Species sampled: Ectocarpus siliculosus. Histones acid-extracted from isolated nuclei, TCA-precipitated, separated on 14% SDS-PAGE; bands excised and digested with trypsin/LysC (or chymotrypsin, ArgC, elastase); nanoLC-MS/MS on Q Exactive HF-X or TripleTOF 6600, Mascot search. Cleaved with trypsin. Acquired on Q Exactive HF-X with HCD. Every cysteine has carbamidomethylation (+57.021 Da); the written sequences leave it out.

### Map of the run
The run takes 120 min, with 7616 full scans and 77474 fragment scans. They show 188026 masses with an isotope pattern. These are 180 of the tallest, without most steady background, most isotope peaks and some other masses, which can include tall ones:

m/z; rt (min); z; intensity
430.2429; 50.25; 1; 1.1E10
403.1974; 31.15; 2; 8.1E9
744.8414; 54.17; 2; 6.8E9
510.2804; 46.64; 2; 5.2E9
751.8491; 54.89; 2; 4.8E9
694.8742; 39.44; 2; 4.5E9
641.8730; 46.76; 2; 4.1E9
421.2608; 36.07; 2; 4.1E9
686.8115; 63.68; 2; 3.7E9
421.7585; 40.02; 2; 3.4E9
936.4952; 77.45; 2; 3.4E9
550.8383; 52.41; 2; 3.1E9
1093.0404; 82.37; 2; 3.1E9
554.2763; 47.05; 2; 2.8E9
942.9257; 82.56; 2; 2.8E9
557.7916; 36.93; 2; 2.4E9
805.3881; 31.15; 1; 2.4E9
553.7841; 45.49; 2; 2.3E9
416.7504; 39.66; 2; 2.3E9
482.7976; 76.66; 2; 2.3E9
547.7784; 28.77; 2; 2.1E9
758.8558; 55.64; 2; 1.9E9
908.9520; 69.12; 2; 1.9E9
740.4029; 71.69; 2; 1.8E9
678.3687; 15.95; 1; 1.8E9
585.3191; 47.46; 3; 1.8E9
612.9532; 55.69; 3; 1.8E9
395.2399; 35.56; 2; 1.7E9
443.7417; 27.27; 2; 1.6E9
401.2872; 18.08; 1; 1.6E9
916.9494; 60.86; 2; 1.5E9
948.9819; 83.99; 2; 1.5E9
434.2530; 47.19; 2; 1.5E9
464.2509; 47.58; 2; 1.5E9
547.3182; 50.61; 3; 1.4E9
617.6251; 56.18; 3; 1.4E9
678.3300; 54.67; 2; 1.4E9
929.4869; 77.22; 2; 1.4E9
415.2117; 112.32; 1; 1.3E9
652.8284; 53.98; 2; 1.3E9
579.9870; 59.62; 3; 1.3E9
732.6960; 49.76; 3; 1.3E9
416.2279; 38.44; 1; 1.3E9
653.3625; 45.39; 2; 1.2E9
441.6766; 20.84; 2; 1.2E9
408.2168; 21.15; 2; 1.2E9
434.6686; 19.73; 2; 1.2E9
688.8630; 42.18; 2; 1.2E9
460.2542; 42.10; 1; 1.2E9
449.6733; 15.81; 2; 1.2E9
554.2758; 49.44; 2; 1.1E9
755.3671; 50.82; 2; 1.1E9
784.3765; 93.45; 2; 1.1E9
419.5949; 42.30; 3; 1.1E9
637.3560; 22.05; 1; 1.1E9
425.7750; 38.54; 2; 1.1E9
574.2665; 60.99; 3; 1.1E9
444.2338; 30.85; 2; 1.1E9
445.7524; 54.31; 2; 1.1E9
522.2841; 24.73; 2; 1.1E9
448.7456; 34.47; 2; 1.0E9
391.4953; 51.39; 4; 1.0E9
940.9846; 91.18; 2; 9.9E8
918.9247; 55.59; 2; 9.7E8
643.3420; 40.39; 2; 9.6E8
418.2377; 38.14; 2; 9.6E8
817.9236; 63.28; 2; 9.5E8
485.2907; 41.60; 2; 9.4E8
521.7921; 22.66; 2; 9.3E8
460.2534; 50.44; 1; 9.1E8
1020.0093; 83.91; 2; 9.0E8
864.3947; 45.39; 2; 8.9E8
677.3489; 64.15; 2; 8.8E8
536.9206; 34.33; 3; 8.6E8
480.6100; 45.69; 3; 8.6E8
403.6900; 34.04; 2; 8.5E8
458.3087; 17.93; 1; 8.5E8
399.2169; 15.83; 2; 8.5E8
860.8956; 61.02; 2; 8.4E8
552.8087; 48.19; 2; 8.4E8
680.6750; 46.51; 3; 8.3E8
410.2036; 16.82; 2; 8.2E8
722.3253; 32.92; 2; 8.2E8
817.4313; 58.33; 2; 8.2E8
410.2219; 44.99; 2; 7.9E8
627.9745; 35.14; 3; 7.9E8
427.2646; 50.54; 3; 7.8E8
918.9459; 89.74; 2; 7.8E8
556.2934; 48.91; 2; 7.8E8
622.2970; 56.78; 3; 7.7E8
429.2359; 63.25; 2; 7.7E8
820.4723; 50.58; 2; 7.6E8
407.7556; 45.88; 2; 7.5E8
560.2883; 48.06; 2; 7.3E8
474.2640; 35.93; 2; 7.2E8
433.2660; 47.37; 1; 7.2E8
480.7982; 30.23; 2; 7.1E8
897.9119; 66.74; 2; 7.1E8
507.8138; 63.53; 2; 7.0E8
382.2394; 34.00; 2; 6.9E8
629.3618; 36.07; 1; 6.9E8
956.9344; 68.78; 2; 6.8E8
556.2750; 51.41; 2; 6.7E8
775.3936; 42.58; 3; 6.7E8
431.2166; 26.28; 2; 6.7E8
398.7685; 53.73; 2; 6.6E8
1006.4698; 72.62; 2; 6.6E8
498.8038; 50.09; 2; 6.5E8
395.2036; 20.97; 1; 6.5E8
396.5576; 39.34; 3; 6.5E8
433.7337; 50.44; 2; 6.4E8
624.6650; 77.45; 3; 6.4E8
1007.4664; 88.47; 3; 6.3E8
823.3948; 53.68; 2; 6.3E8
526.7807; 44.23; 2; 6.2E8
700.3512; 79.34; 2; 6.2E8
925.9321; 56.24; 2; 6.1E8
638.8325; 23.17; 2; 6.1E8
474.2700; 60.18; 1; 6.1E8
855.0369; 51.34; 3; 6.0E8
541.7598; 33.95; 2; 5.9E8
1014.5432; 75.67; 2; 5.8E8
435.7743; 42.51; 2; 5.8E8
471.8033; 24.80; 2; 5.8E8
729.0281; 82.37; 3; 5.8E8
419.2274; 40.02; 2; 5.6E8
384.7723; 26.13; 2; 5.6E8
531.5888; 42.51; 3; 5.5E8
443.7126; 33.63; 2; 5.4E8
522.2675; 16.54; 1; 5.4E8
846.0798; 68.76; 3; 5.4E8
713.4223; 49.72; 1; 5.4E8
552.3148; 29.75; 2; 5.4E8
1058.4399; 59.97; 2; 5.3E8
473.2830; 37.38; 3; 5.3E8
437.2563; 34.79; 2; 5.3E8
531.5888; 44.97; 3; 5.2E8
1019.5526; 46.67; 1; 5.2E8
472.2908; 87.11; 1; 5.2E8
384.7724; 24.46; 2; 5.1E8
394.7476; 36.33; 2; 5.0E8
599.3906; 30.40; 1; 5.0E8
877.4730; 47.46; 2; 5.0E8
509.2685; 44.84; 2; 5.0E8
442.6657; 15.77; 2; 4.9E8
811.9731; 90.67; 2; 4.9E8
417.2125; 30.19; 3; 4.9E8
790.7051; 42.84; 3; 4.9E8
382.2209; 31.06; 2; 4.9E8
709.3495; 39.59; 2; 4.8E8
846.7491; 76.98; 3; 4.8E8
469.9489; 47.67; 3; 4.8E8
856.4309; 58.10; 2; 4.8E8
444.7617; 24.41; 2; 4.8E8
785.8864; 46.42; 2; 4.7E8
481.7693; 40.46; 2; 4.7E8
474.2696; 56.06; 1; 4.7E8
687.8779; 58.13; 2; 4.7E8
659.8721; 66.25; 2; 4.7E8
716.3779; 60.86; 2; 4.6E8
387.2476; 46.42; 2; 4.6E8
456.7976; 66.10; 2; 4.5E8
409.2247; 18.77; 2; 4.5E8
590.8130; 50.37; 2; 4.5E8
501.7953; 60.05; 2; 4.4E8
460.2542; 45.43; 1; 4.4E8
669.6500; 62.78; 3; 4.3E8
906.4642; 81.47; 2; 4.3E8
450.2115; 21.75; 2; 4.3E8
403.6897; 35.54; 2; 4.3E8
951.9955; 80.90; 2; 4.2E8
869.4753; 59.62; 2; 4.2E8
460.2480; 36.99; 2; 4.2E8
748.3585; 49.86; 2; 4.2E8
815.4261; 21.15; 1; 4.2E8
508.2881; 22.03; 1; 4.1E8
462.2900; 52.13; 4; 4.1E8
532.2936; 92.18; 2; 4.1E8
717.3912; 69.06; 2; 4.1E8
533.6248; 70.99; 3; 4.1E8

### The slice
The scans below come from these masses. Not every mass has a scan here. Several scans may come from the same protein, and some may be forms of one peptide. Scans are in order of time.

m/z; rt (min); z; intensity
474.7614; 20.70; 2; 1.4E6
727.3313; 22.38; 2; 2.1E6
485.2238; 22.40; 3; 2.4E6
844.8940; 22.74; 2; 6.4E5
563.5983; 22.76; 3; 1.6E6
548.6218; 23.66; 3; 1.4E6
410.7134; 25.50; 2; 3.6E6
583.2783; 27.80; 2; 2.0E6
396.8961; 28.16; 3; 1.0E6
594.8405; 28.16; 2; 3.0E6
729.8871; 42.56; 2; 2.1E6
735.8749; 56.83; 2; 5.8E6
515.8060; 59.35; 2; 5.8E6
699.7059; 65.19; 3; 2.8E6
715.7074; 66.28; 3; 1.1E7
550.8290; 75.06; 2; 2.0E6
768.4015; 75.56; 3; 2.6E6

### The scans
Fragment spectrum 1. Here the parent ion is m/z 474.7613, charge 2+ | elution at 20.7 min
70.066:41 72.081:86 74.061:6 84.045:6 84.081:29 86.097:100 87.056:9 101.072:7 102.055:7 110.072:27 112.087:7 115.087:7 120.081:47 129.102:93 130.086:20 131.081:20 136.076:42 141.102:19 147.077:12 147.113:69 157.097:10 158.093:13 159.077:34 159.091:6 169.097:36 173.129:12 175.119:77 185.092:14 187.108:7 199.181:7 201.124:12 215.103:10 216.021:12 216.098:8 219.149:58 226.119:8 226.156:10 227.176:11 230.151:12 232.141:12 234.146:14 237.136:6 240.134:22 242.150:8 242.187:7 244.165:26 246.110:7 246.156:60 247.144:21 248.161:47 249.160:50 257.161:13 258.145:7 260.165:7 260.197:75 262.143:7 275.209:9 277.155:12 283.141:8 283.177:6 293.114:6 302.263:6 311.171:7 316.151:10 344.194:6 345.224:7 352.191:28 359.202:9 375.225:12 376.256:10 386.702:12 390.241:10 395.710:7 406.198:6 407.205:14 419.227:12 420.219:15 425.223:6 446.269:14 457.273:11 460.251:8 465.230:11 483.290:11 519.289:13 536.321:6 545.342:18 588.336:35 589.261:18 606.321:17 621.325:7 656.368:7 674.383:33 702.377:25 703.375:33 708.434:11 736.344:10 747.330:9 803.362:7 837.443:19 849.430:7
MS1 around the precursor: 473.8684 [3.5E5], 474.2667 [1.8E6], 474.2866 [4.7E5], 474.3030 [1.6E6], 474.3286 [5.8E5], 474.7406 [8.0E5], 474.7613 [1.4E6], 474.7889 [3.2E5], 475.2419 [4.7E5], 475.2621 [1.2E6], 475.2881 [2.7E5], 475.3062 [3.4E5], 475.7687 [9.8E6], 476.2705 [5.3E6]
What each peak is: 147.11 y1 +K; 275.21 y2 +K; 376.26 y3 +T; 588.34 y5 +PD; 702.38 y6 +N; 425.22 y7++ +F; 247.14 b2 +VF; 129.10 y1-H2O; 130.09 y1-NH3; 219.15 a2; 70.07 Imm-P; 72.08 Imm-V; 74.06 Imm-T; 84.08 Imm-K-NH3; 87.06 Imm-N; 120.08 Imm-F
Proposed peptide: VFNPDTKK (prob. 98%)

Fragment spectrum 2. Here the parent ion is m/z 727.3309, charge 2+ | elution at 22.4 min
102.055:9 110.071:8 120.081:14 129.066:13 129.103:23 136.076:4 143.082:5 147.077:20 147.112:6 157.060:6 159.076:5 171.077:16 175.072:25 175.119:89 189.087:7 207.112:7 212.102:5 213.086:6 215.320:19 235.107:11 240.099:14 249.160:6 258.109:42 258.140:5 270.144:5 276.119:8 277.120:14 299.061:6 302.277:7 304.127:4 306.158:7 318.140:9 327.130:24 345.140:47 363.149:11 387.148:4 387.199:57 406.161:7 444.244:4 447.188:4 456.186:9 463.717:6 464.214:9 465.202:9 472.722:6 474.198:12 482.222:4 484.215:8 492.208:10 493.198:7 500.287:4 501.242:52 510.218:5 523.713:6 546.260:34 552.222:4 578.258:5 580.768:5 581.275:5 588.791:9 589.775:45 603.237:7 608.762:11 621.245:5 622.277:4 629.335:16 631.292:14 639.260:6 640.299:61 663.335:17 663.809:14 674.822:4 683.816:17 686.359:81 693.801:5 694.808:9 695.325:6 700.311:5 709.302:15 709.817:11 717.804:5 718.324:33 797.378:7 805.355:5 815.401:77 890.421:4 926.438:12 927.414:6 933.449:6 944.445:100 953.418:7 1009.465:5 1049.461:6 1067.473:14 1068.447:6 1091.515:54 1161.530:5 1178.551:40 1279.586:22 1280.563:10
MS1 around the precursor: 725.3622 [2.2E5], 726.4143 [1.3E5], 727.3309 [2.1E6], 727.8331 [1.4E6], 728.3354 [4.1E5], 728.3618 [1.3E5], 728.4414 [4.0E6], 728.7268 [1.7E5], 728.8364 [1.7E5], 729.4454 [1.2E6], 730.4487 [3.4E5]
What each peak is: 175.12 y1 +R; 387.20 y3 +PD; 501.24 y4 +N; 629.34 y5 +K; 686.36 y6 +G; 815.40 y7 +E; 944.45 y8 +E; 472.72 y8++; 1091.52 y9 +F; 546.26 y9++; 1178.55 y10 +S; 589.78 y10++; 1279.59 y11 +T; 640.30 y11++; 683.82 y12++ +S; 175.07 b2 +SS; 276.12 b3 +T; 363.15 b4 +S; 510.22 b5 +F; 639.26 b6 +E; 953.42 b9 +EGK; 1067.47 b10 +N; 484.22 y4-NH3; 926.44 y8-H2O; 927.41 y8-NH3; 463.72 y8-H2O++; 464.21 y8-NH3++; 1161.53 y10-NH3; 580.77 y10-H2O++; 631.29 y11-H2O++; 157.06 b2-H2O; 258.11 b3-H2O; 345.14 b4-H2O; 492.21 b5-H2O; 621.25 b6-H2O; 1049.46 b10-H2O; 147.08 a2; 482.22 a5; 718.32 precursor-H2O++; 171.08 int ST-H2O; 189.09 int ST; 207.11 int SF-CO; 212.10 int NP; 213.09 int PD; 235.11 int SF; 277.12 int FE; 327.13 int NPD; 406.16 int FEE; 102.06 Imm-E; 120.08 Imm-F; 581.28 y10-H2O++ isotope
Proposed peptide: SSTSFEEGKNPDR (prob. 99%)

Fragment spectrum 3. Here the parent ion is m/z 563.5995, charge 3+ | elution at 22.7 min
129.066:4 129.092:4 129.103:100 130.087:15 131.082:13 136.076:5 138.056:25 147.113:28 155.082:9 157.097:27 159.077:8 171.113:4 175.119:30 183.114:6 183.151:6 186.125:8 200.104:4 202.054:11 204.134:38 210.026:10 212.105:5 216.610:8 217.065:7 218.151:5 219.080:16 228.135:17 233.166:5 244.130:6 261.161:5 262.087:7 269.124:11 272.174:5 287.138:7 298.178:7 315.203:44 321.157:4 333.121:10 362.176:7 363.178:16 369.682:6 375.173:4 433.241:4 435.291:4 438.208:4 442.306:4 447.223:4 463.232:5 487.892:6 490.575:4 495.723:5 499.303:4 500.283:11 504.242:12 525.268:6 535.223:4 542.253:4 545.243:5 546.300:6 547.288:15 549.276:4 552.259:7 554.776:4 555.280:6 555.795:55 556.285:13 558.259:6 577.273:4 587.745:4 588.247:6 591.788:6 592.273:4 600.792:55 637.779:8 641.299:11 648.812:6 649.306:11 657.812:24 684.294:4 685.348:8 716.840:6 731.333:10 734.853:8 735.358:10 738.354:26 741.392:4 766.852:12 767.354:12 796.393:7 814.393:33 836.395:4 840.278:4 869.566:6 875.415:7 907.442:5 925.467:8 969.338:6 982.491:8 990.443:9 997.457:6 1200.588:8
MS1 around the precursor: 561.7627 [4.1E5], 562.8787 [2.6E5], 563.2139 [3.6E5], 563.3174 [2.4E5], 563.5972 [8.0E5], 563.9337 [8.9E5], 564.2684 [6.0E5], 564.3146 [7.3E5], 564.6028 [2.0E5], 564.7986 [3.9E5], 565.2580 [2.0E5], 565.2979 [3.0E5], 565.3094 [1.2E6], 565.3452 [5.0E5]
What each peak is: 147.11 y1 +K; 204.13 y2 +G; 447.22 y5 +GGE; 504.24 y6 +G; 641.30 y7 +H; 321.16 y7++; 738.35 y8 +P; 369.68 y8++; 875.42 y9 +H; 438.21 y9++; 990.44 y10 +D; 495.72 y10++; 552.26 y11++ +I; 1200.59 y12 +P; 600.79 y12++; 657.81 y13++ +N; 731.33 y14++ +M[Oxidation]; 487.89 y14+++; 766.85 y15++ +A; 157.10 b2 +GV; 228.14 b3 +A; 375.17 b4 +M[Oxidation]; 130.09 y1-NH3; 186.13 y2-H2O; 591.79 y12-H2O++; 592.27 y12-NH3++; 648.81 y13-H2O++; 649.31 y13-NH3++; 734.85 y15-CH4SO++; 129.10 a2; 171.11 int VA; 212.11 int NP; 219.08 int AM[Oxidation]; 262.09 int M[Oxidation]N; 333.12 int AM[Oxidation]N; 463.23 int PIDH; 535.22 int PHGGGE; 735.36 y15-CH4SO++ isotope; 767.35 y15++ isotope
Proposed peptide: GVAM[Oxidation]NPIDHPHGGGEGK (prob. 99%)

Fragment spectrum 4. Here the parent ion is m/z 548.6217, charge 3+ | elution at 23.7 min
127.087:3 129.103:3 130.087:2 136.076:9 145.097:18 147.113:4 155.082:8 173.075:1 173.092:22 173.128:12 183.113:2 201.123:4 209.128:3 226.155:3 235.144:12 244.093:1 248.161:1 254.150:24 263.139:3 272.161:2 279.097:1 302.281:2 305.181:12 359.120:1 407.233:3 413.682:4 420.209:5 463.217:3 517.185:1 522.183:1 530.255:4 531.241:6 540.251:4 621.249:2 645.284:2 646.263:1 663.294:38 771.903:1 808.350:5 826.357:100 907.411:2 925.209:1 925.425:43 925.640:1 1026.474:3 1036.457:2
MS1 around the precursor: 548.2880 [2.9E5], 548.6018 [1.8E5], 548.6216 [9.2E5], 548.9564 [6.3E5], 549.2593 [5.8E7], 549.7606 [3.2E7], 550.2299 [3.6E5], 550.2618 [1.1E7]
What each peak is: 147.11 y1 +K; 248.16 y2 +T; 407.23 y7++; 771.90 y15++; 129.10 y1-H2O; 130.09 y1-NH3
Proposed peptide: TSGGRPSSTPWGKPTK (prob. 80%) or something else (prob. 20%)

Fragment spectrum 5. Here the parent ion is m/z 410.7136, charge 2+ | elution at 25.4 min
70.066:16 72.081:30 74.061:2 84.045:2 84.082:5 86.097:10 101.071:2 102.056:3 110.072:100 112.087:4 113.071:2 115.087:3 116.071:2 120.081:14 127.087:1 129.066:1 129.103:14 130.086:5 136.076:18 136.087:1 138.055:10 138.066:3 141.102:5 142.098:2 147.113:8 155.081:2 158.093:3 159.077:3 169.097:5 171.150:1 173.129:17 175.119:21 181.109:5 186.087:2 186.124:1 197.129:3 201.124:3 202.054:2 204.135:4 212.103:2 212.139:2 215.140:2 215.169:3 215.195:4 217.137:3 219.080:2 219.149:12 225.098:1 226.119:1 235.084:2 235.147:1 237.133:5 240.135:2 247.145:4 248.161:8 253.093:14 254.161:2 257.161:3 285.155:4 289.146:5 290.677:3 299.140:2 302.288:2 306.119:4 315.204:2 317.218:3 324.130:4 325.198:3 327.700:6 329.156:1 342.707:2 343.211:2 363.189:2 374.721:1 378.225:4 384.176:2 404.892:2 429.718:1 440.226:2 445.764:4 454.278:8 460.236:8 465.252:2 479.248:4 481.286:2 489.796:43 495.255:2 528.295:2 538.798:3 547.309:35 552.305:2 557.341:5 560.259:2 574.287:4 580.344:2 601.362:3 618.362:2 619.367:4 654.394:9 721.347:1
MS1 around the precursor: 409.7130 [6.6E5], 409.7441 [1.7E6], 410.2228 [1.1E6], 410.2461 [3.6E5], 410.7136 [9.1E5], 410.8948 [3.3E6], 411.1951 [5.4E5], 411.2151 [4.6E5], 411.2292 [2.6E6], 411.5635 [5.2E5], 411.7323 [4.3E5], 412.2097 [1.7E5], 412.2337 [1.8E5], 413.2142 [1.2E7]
Compared with scan 1, the neutral mass is about 128.10 Da lighter. Shared peaks include scan 1's b2 and y1. Moved by the same mass: that scan's y3 to 248.16 (y2 here), y5 to 460.24 (y4 here), y6 to 574.29 (y5 here).
What each peak is: 147.11 y1 +K; 248.16 y2 +T; 363.19 y3 +D; 460.24 y4 +P; 574.29 y5 +N; 721.35 y6 +F; 247.15 b2 +VF; 129.10 y1-H2O; 130.09 y1-NH3; 440.23 b4-H2O; 219.15 a2; 70.07 Imm-P; 72.08 Imm-V; 74.06 Imm-T; 84.08 Imm-K-NH3; 120.08 Imm-F
Proposed peptide: VFNPDTK (prob. 99%)

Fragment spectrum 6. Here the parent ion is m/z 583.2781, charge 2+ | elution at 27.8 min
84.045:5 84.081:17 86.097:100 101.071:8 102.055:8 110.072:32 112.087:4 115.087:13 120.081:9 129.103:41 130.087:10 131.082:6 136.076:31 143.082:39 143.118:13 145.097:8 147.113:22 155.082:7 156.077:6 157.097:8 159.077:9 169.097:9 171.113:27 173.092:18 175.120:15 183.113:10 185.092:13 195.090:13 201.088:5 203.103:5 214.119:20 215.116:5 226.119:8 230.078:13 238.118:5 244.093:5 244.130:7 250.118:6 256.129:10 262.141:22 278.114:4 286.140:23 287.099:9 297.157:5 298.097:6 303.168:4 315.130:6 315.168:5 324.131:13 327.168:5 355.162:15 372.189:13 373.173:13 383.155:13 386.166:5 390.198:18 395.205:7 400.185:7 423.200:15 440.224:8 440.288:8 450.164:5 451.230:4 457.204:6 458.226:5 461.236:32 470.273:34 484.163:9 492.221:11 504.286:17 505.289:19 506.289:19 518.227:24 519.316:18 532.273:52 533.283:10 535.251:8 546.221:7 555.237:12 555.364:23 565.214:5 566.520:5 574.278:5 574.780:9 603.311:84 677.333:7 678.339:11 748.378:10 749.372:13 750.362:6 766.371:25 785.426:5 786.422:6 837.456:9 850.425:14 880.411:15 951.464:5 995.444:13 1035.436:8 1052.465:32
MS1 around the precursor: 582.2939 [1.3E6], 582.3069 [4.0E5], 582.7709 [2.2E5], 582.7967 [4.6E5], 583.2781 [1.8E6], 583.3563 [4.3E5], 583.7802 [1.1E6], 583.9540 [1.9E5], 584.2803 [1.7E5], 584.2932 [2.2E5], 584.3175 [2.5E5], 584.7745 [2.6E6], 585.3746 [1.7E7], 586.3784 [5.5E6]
What each peak is: 147.11 y1 +K; 262.14 y2 +D; 390.20 y3 +Q; 461.24 y4 +A; 532.27 y5 +A; 603.31 y6 +A; 766.37 y7 +Y; 880.41 y8 +N; 995.44 y9 +D; 1052.47 y10 +G; 171.11 b2 +LG; 286.14 b3 +D; 400.19 b4 +N; 129.10 y1-H2O; 130.09 y1-NH3; 244.13 y2-H2O; 372.19 y3-H2O; 373.17 y3-NH3; 1035.44 y10-NH3; 518.23 y10-NH3++; 383.16 b4-NH3; 546.22 b5-NH3; 143.12 a2; 574.28 precursor-H2O++; 115.09 int AA-CO; 143.08 int AA; 214.12 int AAA; 230.08 int DN; 244.09 int QD; 250.12 int NY-CO; 278.11 int NY; 287.10 int GDN; 315.13 int AQD; 386.17 int AAQD; 450.16 int GDNY; 84.05 Imm-Q-NH3; 84.08 Imm-K-NH3; 86.10 Imm-L/I; 101.07 Imm-Q; 136.08 Imm-Y
Proposed peptide: LGDNYAAAQDK (prob. 99%)

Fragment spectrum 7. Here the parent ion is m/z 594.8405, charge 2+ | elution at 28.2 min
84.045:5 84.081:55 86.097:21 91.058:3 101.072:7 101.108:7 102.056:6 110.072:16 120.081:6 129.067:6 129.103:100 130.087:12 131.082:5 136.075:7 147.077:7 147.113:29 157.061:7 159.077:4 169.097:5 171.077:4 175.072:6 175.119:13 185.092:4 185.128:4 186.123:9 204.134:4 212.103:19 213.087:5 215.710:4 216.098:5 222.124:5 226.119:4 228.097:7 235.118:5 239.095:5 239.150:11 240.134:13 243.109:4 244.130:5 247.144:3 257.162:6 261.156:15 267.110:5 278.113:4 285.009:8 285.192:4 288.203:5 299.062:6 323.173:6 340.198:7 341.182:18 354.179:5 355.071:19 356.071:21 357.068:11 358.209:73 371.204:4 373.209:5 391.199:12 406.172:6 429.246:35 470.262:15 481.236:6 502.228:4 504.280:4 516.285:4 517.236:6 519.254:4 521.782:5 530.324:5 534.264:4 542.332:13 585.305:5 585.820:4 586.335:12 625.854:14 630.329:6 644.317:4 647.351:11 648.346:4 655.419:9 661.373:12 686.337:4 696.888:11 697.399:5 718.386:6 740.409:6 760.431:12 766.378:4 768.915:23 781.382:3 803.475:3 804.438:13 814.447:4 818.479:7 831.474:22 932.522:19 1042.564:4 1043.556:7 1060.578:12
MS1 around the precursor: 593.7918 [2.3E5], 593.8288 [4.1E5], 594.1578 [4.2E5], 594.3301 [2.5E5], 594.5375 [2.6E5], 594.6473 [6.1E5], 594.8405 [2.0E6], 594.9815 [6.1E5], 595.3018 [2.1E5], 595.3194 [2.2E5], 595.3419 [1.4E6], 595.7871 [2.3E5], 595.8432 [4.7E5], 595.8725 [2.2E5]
What each peak is: 147.11 y1 +K; 261.16 y2 +N; 358.21 y3 +P; 429.25 y4 +A; 542.33 y5 +I; 655.42 y6 +I; 818.48 y7 +Y; 932.52 y8 +N; 1060.58 y9 +Q; 257.16 b2 +KQ; 371.20 b3 +N; 534.26 b4 +Y; 647.35 b5 +I; 760.43 b6 +I; 831.47 b7 +A; 1042.56 b9 +PN; 129.10 y1-H2O; 130.09 y1-NH3; 244.13 y2-NH3; 340.20 y3-H2O; 341.18 y3-NH3; 1043.56 y9-NH3; 239.15 b2-H2O; 240.13 b2-NH3; 354.18 b3-NH3; 517.24 b4-NH3; 630.33 b5-NH3; 814.45 b7-NH3; 101.11 a1; 803.48 a7; 391.20 int NYI; 406.17 int QNY; 504.28 int NYII; 519.25 int QNYI; 84.05 Imm-Q-NH3; 84.08 Imm-K-NH3; 86.10 Imm-L/I; 101.07 Imm-Q; 136.08 Imm-Y
Proposed peptide: KQNYIIAPNK (prob. 99%)

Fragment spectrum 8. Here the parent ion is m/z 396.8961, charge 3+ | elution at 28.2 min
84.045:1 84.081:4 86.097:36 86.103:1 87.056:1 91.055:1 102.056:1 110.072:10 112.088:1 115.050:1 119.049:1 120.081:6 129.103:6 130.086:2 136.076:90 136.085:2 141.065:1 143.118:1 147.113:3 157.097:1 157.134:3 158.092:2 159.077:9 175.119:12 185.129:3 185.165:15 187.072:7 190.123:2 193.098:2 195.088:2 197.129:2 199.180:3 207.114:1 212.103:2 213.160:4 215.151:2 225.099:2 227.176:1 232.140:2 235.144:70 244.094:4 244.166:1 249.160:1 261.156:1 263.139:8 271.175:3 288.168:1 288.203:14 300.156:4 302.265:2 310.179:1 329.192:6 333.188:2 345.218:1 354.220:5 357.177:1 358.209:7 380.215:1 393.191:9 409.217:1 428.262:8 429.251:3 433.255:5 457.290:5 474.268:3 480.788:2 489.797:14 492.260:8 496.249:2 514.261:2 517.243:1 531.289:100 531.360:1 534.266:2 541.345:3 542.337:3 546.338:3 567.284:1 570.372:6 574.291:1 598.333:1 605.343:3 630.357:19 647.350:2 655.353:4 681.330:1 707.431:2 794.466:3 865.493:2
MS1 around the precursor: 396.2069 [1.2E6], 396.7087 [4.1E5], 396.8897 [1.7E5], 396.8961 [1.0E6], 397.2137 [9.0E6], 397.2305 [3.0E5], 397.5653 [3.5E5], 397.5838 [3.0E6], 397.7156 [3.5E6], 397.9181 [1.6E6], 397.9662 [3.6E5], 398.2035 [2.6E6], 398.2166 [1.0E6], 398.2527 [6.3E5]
Same neutral mass as scan 7, at another charge and at about the same time. The peaks in common include that scan's b4, b5, y1, y2, y3, y4 and y5.
What each peak is: 147.11 y1 +K; 261.16 y2 +N; 358.21 y3 +P; 429.25 y4 +A; 542.34 y5 +I; 534.27 b4; 647.35 b5 +I; 129.10 y1-H2O; 130.09 y1-NH3; 517.24 b4-NH3; 84.05 Imm-Q-NH3; 84.08 Imm-K-NH3; 86.10 Imm-L/I; 87.06 Imm-N; 136.08 Imm-Y
Proposed peptide: KQNYIIAPNK (prob. 98%)
Apparently also in the isolation window: VILASHLGRPK [z=3] - 213.16 b2; 244.17 y2; 457.29 y4; 570.37 y5; 707.43 y6; 794.47 y7

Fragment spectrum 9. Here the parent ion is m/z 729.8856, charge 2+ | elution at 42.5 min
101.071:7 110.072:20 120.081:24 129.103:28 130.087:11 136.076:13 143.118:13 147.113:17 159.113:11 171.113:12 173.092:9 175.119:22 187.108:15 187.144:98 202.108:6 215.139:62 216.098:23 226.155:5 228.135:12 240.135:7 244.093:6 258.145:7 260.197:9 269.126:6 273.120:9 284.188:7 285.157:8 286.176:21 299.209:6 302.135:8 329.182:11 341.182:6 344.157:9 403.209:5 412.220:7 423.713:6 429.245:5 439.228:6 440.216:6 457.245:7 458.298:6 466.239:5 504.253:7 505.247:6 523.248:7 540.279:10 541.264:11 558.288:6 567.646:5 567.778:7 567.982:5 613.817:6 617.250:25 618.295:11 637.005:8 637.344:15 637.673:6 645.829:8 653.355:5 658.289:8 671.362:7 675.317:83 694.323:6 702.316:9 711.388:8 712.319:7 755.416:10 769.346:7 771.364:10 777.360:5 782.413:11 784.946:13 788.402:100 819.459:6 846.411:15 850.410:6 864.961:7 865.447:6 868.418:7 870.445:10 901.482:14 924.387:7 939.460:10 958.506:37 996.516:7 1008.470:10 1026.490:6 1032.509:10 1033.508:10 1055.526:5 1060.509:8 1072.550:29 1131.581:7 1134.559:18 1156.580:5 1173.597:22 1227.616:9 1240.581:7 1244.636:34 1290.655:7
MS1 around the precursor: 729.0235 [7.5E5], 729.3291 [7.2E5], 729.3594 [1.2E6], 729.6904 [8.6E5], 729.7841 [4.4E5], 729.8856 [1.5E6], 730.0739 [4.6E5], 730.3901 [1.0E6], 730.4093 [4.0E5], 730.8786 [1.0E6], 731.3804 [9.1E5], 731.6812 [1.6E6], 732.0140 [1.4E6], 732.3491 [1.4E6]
What each peak is: 175.12 y1 +R; 403.21 y3 +NN; 504.25 y4 +T; 618.30 y5 +N; 675.32 y6 +G; 788.40 y7 +I; 901.48 y8 +I; 958.51 y9 +G; 1072.55 y10 +N; 1173.60 y11 +T; 1244.64 y12 +A; 215.14 b2 +TI; 286.18 b3 +A; 558.29 b6 +TNG; 658.29 y6-NH3; 1055.53 y10-NH3; 1156.58 y11-NH3; 1227.62 y12-NH3; 613.82 y12-H2O++; 540.28 b6-H2O; 541.26 b6-NH3; 187.14 a2; 143.12 int GI-CO; 171.11 int GI; 173.09 int AT; 216.10 int TN; 273.12 int TNG; 285.16 int NGI; 344.16 int ATNG
Proposed peptide: TIATNGIIGNTNNR (prob. 99%)

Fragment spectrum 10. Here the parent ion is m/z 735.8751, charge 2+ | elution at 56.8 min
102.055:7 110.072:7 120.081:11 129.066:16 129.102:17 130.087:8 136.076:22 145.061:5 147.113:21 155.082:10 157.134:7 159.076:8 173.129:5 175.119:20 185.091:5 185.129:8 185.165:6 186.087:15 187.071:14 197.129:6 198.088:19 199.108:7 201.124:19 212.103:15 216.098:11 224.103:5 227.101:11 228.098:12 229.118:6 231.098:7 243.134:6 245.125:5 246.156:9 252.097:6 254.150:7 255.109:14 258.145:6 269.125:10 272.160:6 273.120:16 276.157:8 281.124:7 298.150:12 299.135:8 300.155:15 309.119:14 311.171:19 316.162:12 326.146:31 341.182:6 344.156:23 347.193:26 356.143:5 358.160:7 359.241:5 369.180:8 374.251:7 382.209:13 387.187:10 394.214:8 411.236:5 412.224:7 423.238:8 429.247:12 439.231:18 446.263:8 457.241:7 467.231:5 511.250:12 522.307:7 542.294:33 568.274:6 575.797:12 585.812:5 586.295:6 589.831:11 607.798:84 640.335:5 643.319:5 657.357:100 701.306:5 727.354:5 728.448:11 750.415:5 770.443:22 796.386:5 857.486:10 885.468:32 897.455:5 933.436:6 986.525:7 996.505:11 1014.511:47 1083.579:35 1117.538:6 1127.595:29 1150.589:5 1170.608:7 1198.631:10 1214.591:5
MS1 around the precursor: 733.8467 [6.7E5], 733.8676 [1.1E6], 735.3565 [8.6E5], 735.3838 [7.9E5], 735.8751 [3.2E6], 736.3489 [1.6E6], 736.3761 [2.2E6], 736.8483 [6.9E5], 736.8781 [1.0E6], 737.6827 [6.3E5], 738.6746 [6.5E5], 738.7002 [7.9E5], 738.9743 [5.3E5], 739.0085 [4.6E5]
What each peak is: 147.11 y1 +K; 276.16 y2 +E; 347.19 y3 +A; 446.26 y4 +V; 657.36 y6 +PN; 770.44 y7 +I; 885.47 y8 +D; 1014.51 y9 +E; 1127.60 y10 +L; 1198.63 y11 +A; 129.07 b2 +GA; 186.09 b3 +G; 273.12 b4 +S; 344.16 b5 +A; 457.24 b6 +L; 701.31 b8 +ED; 129.10 y1-H2O; 130.09 y1-NH3; 258.15 y2-H2O; 542.29 y5-H2O; 640.34 y6-NH3; 996.51 y9-H2O; 255.11 b4-H2O; 326.15 b5-H2O; 439.23 b6-H2O; 568.27 b7-H2O; 796.39 b9-H2O; 245.13 a4; 316.16 a5; 429.25 a6; 145.06 int GS; 157.13 int AL-CO; 159.08 int SA; 185.13 int AL; 198.09 int AGS-H2O; 201.12 int DI-CO; 212.10 int PN; 216.10 int AGS; 229.12 int DI; 243.13 int LE; 254.15 int SAL-H2O; 272.16 int SAL; 300.16 int VAE; 311.17 int PNV; 358.16 int LED; 382.21 int PNVA; 511.25 int PNVAE; 102.06 Imm-E
Proposed peptide: GAGSALEDIPNVAEK (prob. 99%)
Apparently also in the isolation window: EGAPGYM[Oxidation]EVVFTR [z=2] - 175.12 y1; 187.07 b2; 423.24 y3; 522.31 y4; 750.42 y6; 897.46 y7; 1117.54 y9; 1214.59 y10

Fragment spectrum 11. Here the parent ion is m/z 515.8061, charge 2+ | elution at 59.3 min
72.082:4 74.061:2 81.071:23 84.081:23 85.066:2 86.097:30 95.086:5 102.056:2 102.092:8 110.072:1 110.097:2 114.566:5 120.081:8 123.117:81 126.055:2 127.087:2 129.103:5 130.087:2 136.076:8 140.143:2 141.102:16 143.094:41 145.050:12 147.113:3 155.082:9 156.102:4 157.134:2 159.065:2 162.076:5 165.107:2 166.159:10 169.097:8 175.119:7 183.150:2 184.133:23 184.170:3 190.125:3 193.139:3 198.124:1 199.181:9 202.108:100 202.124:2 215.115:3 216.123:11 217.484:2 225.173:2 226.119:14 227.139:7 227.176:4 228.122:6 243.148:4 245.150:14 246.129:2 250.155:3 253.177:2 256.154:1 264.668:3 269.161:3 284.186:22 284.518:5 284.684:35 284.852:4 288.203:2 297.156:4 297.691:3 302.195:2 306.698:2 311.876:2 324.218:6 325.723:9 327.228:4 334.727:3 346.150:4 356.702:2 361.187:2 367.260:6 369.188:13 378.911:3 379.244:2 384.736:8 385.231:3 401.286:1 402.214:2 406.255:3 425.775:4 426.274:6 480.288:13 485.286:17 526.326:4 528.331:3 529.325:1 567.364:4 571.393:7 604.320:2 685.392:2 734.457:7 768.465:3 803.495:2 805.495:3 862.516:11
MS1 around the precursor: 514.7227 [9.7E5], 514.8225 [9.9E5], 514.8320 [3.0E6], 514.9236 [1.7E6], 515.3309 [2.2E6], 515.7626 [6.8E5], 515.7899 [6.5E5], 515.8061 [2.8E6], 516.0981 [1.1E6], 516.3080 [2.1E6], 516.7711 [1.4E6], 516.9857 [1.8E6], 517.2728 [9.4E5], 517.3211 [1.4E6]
What each peak is: 175.12 y1 +R; 288.20 y2 +L; 401.29 y3 +I; 571.39 y5 +GL; 734.46 y6 +Y; 805.50 y7 +A; 862.52 y8 +G; 480.29 y9++ +P; 169.10 b2 +AP; 226.12 b3 +G; 297.16 b4 +A; 141.10 a2; 198.12 a3; 269.16 a4; 86.10 Imm-L/I; 136.08 Imm-Y
Proposed peptide: APGAYGLILR (prob. 99%)

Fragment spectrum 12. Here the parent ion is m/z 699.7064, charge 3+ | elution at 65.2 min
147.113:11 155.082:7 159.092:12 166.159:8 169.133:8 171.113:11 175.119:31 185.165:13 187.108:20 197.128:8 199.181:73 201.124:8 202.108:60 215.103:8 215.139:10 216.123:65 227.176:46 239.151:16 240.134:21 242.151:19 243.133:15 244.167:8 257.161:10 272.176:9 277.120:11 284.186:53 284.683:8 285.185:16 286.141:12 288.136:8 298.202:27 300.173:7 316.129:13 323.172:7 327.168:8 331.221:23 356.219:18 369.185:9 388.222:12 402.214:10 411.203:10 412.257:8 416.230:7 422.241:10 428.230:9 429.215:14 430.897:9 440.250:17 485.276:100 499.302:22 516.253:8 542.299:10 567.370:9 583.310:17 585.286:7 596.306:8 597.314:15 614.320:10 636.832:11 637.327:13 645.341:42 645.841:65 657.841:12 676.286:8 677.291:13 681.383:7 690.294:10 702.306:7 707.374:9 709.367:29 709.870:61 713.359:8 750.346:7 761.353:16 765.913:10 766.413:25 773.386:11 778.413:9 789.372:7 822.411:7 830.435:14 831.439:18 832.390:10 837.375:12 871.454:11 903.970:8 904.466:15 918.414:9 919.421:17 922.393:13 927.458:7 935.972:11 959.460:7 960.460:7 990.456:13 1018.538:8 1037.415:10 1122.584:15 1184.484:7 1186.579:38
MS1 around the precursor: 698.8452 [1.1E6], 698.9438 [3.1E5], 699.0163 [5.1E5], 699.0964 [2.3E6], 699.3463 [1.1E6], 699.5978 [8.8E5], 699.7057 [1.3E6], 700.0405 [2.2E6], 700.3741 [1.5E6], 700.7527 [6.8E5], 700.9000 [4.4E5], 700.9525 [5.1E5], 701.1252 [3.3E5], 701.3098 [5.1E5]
What each peak is: 147.11 y1 +K; 388.22 y4 +PGS; 485.28 y5 +P; 614.32 y6 +E; 761.35 y7 +M[Oxidation]; 832.39 y8 +A; 919.42 y9 +S; 990.46 y10 +A; 1186.58 y12 +PV; 657.84 y13++ +K; 778.41 y15++ +LQ; 871.45 y16++ +W; 935.97 y17++ +E; 227.18 b2 +LL; 356.22 b3 +E; 542.30 b4 +W; 903.97 b16++; 596.31 y6-H2O; 1122.58 y12-CH4SO; 585.29 y12-NH3++; 713.36 y14-NH3++; 927.46 y17-NH3++; 766.41 b6-NH3; 199.18 a2; 411.20 int LEW-H2O; 428.23 int WLQ; 429.22 int LEW; 159.09 Imm-W; 904.47 b16++ isotope
Proposed peptide: LLEWLQKPVASAM[Oxidation]EPPGSK (prob. 99%)

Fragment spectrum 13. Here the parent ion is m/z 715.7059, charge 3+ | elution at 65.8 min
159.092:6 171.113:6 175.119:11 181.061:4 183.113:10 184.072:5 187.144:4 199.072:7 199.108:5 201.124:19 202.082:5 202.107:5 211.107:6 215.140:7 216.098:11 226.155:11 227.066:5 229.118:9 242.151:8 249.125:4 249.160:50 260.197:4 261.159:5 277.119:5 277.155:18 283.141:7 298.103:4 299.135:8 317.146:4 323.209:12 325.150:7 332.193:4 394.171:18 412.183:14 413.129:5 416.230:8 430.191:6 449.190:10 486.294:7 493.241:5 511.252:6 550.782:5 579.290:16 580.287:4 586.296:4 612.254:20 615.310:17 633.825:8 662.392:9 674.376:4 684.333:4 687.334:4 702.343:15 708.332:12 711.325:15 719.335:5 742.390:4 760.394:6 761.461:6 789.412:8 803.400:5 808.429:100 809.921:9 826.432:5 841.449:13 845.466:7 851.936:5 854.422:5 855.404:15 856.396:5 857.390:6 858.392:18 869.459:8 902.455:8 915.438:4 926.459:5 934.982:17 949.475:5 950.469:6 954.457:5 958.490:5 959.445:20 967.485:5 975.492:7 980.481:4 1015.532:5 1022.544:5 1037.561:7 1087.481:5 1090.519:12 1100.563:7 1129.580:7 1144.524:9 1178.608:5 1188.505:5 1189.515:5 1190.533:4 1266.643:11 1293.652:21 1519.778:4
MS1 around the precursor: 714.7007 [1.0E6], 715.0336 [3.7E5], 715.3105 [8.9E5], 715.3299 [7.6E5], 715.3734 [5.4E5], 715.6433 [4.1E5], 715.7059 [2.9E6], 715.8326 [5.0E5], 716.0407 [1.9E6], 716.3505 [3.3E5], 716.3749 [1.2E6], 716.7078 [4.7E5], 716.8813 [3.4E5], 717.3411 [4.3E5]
What each peak is: 332.19 y3 +NAK; 615.31 y6 +PGE; 702.34 y7 +S; 902.46 y9 +SI; 1129.58 y11 +NL; 1266.64 y12 +H; 633.83 y12++; 869.46 y17++; 934.98 y18++ +M; 277.16 b2 +YI; 201.12 y2-NH3; 684.33 y7-H2O; 926.46 y18-NH3++; 249.16 a2
Proposed peptide: YIMSGTLIHNLSISPGENAK (prob. 90%)
Apparently also in the isolation window: EVNSVPPKPLEVFEYGPSR [z=3] - 175.12 y1; 229.12 b2; 430.19 b4; 579.29 y5; 708.33 y6; 855.40 y7; 1293.65 y11

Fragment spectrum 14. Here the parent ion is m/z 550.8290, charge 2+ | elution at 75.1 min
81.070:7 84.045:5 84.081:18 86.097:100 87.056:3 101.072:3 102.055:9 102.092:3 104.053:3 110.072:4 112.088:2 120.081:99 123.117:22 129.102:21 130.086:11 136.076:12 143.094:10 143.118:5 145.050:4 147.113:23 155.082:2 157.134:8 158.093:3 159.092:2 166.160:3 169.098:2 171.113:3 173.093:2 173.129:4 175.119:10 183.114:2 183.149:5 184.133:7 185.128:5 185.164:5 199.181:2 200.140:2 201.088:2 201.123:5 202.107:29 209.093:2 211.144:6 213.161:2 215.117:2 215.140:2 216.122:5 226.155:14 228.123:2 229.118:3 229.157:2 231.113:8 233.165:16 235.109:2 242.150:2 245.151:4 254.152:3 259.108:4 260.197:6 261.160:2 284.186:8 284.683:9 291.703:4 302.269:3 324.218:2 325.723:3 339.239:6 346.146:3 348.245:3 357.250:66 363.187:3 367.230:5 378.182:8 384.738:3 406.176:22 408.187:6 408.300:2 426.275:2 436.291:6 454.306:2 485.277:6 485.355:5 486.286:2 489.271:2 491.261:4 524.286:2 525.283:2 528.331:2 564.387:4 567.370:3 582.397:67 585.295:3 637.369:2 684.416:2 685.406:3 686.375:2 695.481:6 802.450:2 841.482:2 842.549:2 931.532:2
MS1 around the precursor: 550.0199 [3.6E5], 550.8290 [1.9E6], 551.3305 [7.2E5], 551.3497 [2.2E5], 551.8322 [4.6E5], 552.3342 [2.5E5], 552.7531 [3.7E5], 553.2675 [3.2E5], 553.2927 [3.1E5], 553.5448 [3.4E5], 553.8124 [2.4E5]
What each peak is: 147.11 y1 +K; 260.20 y2 +L; 357.25 y3 +P; 582.40 y5 +PK; 291.70 y5++; 695.48 y6 +I; 348.25 y6++; 842.55 y7 +F; 259.11 b2 +[Gln->pyro-Glu]-QF; 406.18 b3 +F; 129.10 y1-H2O; 130.09 y1-NH3; 339.24 y3-H2O; 84.05 a1; 231.11 a2; 378.18 a3; 183.15 int IP-CO; 211.14 int IP; 226.16 int PK; 233.17 int FI-CO; 261.16 int FI; 436.29 int IPKP; 84.08 Imm-K-NH3; 86.10 Imm-L/I; 101.07 Imm-Q; 120.08 Imm-F
Proposed peptide: [Gln->pyro-Glu]-QFFIPKPLK (prob. 99%)

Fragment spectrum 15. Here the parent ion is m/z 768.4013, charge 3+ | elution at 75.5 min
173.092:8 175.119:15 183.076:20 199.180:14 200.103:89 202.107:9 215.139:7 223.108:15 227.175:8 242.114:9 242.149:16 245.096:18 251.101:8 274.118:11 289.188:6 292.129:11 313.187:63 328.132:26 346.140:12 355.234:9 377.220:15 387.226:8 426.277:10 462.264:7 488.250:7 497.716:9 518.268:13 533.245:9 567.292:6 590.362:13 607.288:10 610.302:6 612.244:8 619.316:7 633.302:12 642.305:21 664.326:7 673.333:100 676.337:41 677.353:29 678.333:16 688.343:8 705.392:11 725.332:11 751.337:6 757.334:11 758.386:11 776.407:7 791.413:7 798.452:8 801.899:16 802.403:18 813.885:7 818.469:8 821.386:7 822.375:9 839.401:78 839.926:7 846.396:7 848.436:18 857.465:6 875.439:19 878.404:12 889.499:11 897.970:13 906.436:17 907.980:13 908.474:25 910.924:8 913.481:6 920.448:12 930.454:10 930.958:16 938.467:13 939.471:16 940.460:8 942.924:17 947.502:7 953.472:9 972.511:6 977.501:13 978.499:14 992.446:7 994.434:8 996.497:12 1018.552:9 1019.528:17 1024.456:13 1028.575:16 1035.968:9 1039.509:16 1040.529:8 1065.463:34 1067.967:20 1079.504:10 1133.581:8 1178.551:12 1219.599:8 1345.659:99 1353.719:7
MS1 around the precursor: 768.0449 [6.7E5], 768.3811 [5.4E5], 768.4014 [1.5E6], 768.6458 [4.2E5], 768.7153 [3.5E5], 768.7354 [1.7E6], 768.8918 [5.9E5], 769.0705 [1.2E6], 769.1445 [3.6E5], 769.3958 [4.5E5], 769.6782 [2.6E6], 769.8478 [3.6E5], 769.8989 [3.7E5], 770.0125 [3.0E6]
What each peak is: 175.12 y1 +R; 462.26 y4 +VTS; 590.36 y5 +K; 705.39 y6 +D; 818.47 y7 +L; 889.50 y8 +A; 1018.55 y9 +E; 1133.58 y10 +D; 567.29 y10++; 1345.66 y12 +PD; 673.33 y12++; 758.39 y14++ +GI; 801.90 y15++ +S; 875.44 y16++ +F; 939.47 y17++ +Q; 200.10 b2 +AQ; 313.19 b3 +L; 426.28 b4 +L; 664.33 y12-H2O++; 930.45 y17-H2O++; 930.96 y17-NH3++; 183.08 b2-NH3; 274.12 int FSG-H2O; 292.13 int FSG; 355.23 int QLL; 802.40 y15++ isotope
Proposed peptide: AQLLQFSGIPDDEALDKVTSR (prob. 99%)
Apparently also in the isolation window: FLM[Oxidation]QAALDIPM[Oxidation]TVYGTGGQTR [z=3] - 518.27 y5; 607.29 b5; 619.32 y6; 676.34 y7; 791.41 b7; 839.40 y8; 906.44 b8; 938.47 y9; 1019.53 b9; 1039.51 y10

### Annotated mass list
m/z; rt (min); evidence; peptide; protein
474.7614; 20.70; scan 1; VFNPDTKK; rpl2
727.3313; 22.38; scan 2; SSTSFEEGKNPDR; Uncharacterized protein (D7FZN4)
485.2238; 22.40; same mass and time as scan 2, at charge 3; SSTSFEEGKNPDR; Uncharacterized protein (D7FZN4)
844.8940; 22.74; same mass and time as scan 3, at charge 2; GVAM[Oxidation]NPIDHPHGGGEGK; rpl2
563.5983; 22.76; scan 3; GVAM[Oxidation]NPIDHPHGGGEGK; rpl2
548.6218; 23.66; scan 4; TSGGRPSSTPWGKPTK (uncertain); rpl2, if the peptide is right
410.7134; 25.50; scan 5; VFNPDTK; rpl2
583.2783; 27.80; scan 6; LGDNYAAAQDK; Uncharacterized protein (D7FZN4)
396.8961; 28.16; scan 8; KQNYIIAPNK; rpl2
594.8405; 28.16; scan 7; KQNYIIAPNK; rpl2
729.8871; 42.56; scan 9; TIATNGIIGNTNNR; rpl2
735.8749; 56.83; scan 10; GAGSALEDIPNVAEK; Uncharacterized protein (D7FZN4)
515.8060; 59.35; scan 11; APGAYGLILR; rpl2
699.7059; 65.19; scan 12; LLEWLQKPVASAM[Oxidation]EPPGSK; Uncharacterized protein (D7FZN4)
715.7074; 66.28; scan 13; YIMSGTLIHNLSISPGENAK; rpl2
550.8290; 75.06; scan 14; [Gln->pyro-Glu]-QFFIPKPLK; rpl2
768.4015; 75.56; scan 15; AQLLQFSGIPDDEALDKVTSR; Uncharacterized protein (D7FZN4)

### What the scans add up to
- Scans 1, 3, 5, 7, 8, 9, 11, 13 and 14: 8 peptides of Ribosomal protein L2 (rpl2, E6ZER9). These scans cover residues 6-14, 75-91, 117-136, 140-149, 171-184 and 205-221 of its 254 residues. Scan 4 may belong here too.
- Scans 2, 6, 10, 12 and 15: 5 peptides of Uncharacterized protein (Esi_0380_0002, D7FZN4). These scans cover residues 250-260, 268-282, 312-332, 355-367 and 374-392 of its 412 residues.